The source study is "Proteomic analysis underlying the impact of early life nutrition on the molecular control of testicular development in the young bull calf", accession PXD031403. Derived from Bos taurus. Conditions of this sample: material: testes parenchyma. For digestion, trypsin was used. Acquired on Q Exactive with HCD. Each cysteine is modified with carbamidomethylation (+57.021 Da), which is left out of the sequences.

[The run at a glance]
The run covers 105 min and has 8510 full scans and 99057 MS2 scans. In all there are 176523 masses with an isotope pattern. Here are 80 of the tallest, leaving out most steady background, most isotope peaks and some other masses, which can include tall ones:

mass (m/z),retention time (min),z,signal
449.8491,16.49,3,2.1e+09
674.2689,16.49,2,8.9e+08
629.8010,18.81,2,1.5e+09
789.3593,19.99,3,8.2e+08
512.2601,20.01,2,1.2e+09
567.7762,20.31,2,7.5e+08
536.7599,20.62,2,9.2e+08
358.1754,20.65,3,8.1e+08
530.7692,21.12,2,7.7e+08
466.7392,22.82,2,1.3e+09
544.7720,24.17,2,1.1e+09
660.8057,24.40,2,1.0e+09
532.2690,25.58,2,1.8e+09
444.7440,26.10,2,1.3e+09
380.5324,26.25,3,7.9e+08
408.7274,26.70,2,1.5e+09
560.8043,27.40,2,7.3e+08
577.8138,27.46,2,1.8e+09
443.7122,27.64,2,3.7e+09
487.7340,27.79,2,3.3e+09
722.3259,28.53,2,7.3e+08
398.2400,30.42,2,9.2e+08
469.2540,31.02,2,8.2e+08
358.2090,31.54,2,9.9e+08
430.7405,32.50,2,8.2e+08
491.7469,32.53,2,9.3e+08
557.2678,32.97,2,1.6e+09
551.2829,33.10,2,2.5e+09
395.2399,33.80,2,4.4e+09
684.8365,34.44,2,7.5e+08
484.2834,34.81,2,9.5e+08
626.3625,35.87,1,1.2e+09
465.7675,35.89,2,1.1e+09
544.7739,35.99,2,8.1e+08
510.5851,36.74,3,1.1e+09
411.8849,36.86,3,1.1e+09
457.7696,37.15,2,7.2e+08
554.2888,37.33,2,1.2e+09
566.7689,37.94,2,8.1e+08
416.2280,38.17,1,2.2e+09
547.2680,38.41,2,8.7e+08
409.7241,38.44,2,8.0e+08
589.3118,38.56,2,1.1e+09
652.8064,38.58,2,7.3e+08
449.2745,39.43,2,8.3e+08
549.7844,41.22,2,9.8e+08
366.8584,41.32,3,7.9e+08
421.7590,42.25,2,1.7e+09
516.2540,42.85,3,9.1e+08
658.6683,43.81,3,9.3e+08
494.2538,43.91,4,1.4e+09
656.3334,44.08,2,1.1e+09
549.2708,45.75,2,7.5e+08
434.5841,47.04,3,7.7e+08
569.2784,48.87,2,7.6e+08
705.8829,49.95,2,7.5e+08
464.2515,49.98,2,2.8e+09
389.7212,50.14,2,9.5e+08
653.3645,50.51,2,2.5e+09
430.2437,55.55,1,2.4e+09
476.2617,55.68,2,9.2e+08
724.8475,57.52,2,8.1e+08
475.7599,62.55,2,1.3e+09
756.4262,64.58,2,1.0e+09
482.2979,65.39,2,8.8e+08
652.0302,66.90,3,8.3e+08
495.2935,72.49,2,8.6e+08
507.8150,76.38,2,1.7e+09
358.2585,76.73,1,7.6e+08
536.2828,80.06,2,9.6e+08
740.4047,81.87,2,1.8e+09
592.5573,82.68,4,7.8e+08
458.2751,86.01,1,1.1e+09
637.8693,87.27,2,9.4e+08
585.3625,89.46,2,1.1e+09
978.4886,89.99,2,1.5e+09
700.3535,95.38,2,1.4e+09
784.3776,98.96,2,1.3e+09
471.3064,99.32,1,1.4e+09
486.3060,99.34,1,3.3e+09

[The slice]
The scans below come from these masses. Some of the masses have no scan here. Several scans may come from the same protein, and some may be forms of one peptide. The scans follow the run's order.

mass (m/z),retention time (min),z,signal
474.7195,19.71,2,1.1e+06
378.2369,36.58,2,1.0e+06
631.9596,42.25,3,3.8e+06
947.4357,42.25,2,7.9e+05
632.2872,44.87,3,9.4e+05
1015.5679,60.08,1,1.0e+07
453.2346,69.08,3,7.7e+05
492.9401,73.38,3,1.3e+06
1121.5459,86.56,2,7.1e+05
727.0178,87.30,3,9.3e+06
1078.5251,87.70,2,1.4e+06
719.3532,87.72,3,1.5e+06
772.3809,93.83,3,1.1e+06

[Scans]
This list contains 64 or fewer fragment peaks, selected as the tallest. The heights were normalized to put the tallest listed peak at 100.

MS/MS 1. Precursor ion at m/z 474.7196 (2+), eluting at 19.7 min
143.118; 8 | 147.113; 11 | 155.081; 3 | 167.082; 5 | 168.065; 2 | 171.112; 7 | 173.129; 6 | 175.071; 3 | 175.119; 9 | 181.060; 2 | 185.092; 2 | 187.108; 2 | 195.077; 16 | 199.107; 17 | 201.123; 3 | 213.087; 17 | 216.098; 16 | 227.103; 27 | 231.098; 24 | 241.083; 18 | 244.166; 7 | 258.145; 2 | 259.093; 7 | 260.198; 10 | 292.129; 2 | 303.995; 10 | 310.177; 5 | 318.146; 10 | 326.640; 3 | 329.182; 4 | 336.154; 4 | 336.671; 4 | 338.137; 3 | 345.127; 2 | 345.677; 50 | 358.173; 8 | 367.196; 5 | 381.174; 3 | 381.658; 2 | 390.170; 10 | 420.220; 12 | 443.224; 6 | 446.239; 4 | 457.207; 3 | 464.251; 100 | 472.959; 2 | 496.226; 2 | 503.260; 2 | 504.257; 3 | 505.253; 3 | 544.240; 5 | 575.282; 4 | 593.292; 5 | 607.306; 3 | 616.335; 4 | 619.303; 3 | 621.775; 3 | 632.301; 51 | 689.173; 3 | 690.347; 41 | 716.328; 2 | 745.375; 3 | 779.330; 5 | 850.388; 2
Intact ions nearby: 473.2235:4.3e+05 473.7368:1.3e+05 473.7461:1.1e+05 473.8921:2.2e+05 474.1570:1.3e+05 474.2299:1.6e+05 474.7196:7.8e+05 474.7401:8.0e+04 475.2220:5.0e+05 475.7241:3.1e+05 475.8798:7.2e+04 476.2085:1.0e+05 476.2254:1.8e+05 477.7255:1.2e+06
Identified fragments: y1 +K at 147.113, y2 +Y at 310.177, y3 +G at 367.196, y4 +P at 464.251, y5 +E at 593.292, y6 +P at 690.347, y6++ at 345.677, b2 +EE at 259.093, y4-H2O at 446.239, y5-H2O at 575.282, y6-H2O++ at 336.671, b2-H2O at 241.083, b3-H2O at 338.137, a2 at 231.098, internal PG at 155.081, internal EP-CO at 199.107, internal EP at 227.103, internal PGY at 318.146, internal PEPG at 381.174, internal PEPGY at 544.240
ID: EEPEPGYK, 0.99

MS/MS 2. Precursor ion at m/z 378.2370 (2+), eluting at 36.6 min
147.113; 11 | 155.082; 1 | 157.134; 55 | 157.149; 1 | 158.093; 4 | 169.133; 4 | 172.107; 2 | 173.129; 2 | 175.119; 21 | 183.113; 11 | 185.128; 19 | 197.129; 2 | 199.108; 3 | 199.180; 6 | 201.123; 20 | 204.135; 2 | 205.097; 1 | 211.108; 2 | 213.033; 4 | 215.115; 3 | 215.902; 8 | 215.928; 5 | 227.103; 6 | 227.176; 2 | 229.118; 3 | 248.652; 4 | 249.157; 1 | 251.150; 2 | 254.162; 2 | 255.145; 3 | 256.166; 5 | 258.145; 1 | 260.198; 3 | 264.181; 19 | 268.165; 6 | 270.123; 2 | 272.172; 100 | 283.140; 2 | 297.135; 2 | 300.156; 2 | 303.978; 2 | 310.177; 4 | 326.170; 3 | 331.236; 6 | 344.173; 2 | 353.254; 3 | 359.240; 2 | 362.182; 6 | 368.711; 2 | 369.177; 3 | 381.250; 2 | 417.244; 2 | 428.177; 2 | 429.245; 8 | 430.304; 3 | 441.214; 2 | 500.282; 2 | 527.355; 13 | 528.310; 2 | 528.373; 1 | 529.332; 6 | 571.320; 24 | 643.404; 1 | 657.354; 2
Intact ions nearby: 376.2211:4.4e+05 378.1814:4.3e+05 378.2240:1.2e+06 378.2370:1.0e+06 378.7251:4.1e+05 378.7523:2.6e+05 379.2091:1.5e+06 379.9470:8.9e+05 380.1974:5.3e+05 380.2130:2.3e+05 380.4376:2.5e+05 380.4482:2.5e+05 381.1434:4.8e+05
Identified fragments: y1 +K at 147.113, y2 +I at 260.198, y3 +A at 331.236, y4 +V at 430.304, y5 +P at 527.355, y5++ at 264.181, b2 +EV at 229.118, b3 +P at 326.170, b2-H2O at 211.108, a2 at 201.123
ID: EVPVAIK, 0.95

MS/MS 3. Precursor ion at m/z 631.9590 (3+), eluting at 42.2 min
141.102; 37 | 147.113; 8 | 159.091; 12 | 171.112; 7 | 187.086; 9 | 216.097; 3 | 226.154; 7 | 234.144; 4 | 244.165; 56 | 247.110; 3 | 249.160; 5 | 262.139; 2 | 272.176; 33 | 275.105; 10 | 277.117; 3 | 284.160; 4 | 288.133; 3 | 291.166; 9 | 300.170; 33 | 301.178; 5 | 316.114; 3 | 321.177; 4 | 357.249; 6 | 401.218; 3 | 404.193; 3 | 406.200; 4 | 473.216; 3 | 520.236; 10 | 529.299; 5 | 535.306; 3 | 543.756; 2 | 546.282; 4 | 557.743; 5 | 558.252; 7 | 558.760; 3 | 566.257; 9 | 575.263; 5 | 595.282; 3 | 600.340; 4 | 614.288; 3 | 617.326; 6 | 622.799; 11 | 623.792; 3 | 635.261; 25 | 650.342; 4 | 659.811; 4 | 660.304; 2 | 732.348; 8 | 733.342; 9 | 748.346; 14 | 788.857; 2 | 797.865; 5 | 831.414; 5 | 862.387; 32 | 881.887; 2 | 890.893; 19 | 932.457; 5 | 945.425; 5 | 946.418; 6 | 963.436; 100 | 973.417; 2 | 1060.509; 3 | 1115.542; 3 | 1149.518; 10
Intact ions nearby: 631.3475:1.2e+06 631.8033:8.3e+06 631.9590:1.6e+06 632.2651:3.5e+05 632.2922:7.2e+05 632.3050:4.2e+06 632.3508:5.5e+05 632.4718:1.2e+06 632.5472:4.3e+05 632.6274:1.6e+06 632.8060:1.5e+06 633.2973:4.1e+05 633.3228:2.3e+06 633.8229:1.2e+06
Identified fragments: y1 +K at 147.113, y3 +PC at 404.193, y5 +GR at 617.326, y6 +D at 732.348, y7 +V at 831.414, y8 +T at 932.457, y9 +Q at 1060.509, y10++ +E at 595.282, y11++ +E at 659.811, y12++ +F at 733.342, y13++ +E at 797.865, y14++ +E at 862.387, y15++ +G at 890.893, b2 +IG at 171.112, y13-H2O++ at 788.857, y15-H2O++ at 881.887, b5-H2O at 558.252, internal GEE at 316.114
ID: IGEEFEEQTVDGRPCK, 0.98
Likely interfering peptide: IWTNIDNDGSK (2+), giving y2 at 234.144, y3 at 291.166, b2 at 300.170, b3 at 401.218, y5 at 520.236, y6 at 635.261, y7 at 748.346, y9 at 963.436, y10 at 1149.518

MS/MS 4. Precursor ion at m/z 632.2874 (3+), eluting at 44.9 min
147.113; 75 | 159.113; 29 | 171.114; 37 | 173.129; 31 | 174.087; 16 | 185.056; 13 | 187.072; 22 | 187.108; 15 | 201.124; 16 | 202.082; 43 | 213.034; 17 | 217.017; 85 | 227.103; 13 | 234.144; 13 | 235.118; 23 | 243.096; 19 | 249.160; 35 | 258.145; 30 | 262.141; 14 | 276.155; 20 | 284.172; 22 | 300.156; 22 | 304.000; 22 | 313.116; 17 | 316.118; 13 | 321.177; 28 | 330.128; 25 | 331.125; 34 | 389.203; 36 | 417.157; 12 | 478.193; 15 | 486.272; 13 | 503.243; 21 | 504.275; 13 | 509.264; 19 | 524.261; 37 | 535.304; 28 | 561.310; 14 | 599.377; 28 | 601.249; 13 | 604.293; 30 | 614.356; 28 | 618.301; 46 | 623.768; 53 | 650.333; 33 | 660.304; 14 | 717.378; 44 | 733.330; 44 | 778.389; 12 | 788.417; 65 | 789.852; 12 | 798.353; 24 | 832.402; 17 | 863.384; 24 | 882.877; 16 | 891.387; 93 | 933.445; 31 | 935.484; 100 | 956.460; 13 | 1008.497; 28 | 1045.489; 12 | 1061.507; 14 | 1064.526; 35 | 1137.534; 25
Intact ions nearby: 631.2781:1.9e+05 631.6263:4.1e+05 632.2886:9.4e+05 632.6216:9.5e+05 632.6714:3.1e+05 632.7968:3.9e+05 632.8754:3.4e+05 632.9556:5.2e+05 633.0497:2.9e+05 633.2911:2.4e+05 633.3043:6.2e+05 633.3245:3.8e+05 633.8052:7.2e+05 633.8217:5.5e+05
Identified fragments: no assignments
ID: no confident match

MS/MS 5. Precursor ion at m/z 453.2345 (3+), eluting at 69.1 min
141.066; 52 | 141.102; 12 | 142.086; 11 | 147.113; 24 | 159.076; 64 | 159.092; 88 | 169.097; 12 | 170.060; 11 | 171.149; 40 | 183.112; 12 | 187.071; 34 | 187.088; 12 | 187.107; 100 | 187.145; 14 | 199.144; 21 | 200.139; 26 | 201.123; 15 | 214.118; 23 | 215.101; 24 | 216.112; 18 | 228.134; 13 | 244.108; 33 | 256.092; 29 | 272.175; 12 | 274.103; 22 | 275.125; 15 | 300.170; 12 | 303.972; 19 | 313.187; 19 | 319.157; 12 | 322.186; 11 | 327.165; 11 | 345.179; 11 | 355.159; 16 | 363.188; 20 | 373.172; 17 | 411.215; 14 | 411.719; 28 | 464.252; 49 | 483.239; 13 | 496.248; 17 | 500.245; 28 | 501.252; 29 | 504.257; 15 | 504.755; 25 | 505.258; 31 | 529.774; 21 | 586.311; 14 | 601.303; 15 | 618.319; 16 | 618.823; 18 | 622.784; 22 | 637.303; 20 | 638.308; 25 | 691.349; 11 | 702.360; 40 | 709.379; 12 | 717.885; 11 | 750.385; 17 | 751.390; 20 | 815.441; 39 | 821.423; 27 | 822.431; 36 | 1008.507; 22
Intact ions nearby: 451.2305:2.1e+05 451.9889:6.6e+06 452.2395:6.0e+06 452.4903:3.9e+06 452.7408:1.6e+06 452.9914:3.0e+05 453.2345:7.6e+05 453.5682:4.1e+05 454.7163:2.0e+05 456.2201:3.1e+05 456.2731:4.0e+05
Identified fragments: y1 +K at 147.113, y4 +PYG at 464.252, y5 +H at 601.303, y6 +T at 702.360, y7 +L at 815.441, y9++ +GW at 529.774, y10++ +L at 586.311, b2 +GE at 187.071, b9++ at 496.248, y2-NH3 at 187.107, a2 at 159.076, W immonium at 159.092
ID: GELGWLTHPYGK, 0.99
Likely interfering peptide: GTDVVVNLWALHHSEK (4+), giving b3 at 274.103, y3 at 363.188, b4 at 373.172, y4 at 500.245, y5 at 637.303, y6 at 750.385, y7 at 821.423

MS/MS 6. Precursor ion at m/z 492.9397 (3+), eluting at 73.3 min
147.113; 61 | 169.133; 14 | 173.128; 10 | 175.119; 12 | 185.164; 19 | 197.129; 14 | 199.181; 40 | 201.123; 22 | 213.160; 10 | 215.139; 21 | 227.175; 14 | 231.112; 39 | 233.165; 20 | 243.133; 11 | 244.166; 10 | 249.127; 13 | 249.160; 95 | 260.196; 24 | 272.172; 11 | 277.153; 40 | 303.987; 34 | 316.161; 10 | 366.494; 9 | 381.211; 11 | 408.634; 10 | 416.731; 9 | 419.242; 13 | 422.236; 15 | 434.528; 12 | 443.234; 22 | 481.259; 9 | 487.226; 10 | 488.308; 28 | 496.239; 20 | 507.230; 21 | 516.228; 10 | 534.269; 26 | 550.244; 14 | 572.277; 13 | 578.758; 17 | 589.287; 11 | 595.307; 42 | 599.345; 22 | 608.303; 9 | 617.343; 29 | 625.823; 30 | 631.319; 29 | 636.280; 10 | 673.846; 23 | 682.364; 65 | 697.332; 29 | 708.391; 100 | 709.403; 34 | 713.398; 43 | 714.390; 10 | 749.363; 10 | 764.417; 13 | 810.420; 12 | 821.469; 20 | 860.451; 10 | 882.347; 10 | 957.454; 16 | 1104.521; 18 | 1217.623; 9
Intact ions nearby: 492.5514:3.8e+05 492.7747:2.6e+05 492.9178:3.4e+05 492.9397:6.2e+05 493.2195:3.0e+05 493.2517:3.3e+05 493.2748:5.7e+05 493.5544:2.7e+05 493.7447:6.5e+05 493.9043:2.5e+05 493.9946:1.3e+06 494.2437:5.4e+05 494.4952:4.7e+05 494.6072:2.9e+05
Identified fragments: y1 +K at 147.113, y2 +L at 260.196, y4 +DL at 488.308, y5 +E at 617.343, y6 +F at 764.417, y10++ at 625.823, y11++ +I at 682.364, b2 +II at 227.175, b5 +RSE at 599.345, b6 +N at 713.398, b7 +F at 860.451, b9 +ED at 1104.521, b10 +L at 1217.623, y11-NH3++ at 673.846, a2 at 199.181, internal RSEN at 487.226
ID: IIRSENFEDLLK, 0.99

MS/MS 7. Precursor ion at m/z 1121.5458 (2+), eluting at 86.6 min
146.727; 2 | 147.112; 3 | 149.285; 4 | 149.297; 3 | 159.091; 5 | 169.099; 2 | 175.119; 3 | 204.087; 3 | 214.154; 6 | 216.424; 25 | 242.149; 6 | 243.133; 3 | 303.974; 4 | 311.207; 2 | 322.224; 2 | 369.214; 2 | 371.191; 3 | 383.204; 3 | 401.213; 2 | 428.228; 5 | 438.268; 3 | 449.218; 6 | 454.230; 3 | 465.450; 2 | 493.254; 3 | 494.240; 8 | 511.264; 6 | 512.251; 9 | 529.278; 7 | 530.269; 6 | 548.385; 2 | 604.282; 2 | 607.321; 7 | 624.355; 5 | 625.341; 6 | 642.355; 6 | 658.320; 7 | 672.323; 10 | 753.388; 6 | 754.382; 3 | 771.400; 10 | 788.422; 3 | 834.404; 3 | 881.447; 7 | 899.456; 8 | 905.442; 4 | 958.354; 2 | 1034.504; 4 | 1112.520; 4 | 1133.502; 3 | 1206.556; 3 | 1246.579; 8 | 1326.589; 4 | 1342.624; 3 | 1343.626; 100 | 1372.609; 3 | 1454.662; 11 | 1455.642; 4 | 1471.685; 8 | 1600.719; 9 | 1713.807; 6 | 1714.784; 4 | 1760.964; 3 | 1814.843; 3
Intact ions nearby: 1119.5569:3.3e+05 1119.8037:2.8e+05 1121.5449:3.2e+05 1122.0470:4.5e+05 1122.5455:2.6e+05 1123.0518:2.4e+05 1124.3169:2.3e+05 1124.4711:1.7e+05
Identified fragments: no assignments
ID: no confident match

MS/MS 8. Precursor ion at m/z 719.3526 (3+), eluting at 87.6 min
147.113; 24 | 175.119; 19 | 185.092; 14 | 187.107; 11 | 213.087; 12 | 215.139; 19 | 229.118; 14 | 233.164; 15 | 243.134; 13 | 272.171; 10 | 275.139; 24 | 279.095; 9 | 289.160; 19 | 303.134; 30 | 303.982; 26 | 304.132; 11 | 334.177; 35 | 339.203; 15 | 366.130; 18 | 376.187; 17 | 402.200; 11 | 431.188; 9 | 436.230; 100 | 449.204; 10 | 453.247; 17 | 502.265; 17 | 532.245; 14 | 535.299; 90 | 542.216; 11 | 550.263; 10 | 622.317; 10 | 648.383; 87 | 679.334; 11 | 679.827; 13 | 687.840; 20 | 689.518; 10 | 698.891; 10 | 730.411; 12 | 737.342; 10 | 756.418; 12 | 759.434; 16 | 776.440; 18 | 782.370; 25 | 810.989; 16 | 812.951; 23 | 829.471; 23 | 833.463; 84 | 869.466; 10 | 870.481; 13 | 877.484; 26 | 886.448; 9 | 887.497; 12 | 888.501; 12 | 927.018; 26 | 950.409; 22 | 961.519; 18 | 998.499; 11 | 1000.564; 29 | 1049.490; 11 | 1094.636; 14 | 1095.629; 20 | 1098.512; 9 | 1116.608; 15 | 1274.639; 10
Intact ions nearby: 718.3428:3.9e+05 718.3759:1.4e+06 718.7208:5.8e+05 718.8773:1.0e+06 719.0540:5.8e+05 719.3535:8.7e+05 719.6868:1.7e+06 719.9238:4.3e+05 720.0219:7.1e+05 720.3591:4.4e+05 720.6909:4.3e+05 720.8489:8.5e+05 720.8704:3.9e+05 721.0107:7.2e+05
Identified fragments: y1 +R at 175.119, y2 +N at 289.160, y3 +F at 436.230, y4 +V at 535.299, y5 +L at 648.383, y6 +Q at 776.440, y7 +G at 833.463, y8 +Q at 961.519, y12++ at 687.840, b3 +LGY at 334.177, b7 at 782.370, y12-NH3++ at 679.334, b5-H2O at 550.263, internal DP-CO at 185.092, internal SV at 187.107, internal DP at 213.087, internal FSVD at 449.204, internal PDSNQ at 542.216
ID: LGYFSVDPDSNQGQLVFNR, 0.99

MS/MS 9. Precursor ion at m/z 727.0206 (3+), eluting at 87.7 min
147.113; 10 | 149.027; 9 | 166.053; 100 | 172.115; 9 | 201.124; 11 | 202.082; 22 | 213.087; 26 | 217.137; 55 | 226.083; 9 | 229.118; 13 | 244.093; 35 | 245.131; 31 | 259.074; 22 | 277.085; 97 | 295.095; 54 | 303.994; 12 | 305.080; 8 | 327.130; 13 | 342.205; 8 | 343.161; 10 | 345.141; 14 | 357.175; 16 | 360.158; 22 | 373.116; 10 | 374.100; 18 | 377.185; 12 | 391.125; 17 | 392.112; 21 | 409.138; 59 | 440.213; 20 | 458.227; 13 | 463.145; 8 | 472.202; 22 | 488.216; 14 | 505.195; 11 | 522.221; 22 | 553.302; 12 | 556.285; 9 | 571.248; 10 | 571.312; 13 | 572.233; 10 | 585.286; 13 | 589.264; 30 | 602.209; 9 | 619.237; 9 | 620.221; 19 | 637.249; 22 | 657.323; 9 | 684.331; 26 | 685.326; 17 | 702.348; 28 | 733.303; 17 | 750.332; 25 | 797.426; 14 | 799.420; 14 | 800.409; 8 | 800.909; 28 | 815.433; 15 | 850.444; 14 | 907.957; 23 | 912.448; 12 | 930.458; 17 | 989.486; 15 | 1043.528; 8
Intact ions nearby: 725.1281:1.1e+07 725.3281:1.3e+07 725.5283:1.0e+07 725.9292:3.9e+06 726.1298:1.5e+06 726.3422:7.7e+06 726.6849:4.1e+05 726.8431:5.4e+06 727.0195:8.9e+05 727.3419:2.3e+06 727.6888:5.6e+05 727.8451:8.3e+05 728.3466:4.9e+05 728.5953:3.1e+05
Identified fragments: y1 +K at 147.113, y13++ at 800.909, y14++ +V at 850.444, y15++ +D at 907.957, y16++ +Y at 989.486, b2 +SN at 202.082, b4-NH3 at 463.145
ID: SNYDVFQLEFRDGAYNIK, 0.90
Likely interfering peptide: MLDQTLLDLNEM(+15.99) (2+), giving y1 at 166.053, b2 at 245.131, y2 at 295.095, b3 at 360.158, y3 at 409.138, b4 at 488.216, y4 at 522.221, b5 at 589.264, y5 at 637.249, b6 at 702.348, y6 at 750.332, b7 at 815.433, b8 at 930.458

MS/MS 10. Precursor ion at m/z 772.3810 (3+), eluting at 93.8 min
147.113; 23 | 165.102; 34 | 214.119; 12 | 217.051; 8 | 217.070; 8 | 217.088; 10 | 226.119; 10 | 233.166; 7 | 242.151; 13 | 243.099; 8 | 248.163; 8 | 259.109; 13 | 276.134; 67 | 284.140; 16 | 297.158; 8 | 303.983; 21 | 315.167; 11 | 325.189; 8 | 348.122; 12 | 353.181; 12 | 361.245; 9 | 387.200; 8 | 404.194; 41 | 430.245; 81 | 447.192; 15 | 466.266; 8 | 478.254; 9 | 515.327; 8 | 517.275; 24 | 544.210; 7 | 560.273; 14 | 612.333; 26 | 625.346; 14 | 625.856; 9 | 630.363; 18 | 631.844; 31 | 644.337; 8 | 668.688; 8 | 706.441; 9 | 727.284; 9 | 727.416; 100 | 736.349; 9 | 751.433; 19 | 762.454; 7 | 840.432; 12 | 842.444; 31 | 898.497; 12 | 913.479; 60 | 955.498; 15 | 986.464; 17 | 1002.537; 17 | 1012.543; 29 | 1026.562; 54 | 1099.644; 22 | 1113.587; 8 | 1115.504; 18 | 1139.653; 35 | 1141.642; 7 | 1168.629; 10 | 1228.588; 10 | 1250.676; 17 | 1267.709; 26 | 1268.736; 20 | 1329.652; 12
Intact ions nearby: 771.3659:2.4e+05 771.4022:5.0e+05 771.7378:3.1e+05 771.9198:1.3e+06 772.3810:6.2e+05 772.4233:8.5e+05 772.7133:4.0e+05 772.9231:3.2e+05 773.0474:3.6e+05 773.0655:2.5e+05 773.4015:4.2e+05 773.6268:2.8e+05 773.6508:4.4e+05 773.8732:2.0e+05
Identified fragments: y1 +K at 147.113, y2 +T at 248.163, y3 +L at 361.245, y6 +YNI at 751.433, y7 +F at 898.497, y8 +N at 1012.543, y10 +GV at 1168.629, b3 +AEM(+15.99) at 348.122, b4 +V at 447.192, b5 +I at 560.273
ID: AEM(+15.99)VIEQNTDGVNFYNILTK, 0.90
Likely interfering peptide: FQQLLADPSLPWK (2+), giving b2 at 276.134, b3 at 404.194, y3 at 430.245, b4 at 517.275, b5 at 630.363, y6 at 727.416, y7 at 842.444, b8 at 913.479, y9 at 1026.562, b10 at 1113.587, y11 at 1267.709

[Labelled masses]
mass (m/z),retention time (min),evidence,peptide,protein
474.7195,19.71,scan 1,EEPEPGYK,QARS1
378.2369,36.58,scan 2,EVPVAIK,EPHA2
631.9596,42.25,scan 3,IGEEFEEQTVDGRPCK,CRABP2
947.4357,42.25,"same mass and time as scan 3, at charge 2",IGEEFEEQTVDGRPCK,CRABP2
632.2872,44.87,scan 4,unassigned,-
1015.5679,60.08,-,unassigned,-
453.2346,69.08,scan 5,GELGWLTHPYGK,EPHA2
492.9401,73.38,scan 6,IIRSENFEDLLK,CRABP2
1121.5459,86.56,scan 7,unassigned,-
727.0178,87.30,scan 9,SNYDVFQLEFRDGAYNIK,FSCN1
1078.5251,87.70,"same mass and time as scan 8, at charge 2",LGYFSVDPDSNQGQLVFNR,QARS1
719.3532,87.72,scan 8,LGYFSVDPDSNQGQLVFNR,QARS1
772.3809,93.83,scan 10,AEM(+15.99)VIEQNTDGVNFYNILTK,SCPEP1

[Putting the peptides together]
- Scans 1 and 8: 2 peptides of Glutamine--tRNA ligase (QARS1, Q3MHH4). These scans cover residues 621-628 and 746-764 of its 775 residues.
- Scans 2 and 5: 2 peptides of receptor protein-tyrosine kinase (EPHA2, A0A3Q1LPW3). These scans cover residues 39-50 and 639-645 of its 990 residues.
- Scans 3 and 6: 2 peptides of Cellular retinoic acid-binding protein 2 (CRABP2, Q5PXY7). These scans cover residues 10-21 and 68-83 of its 138 residues.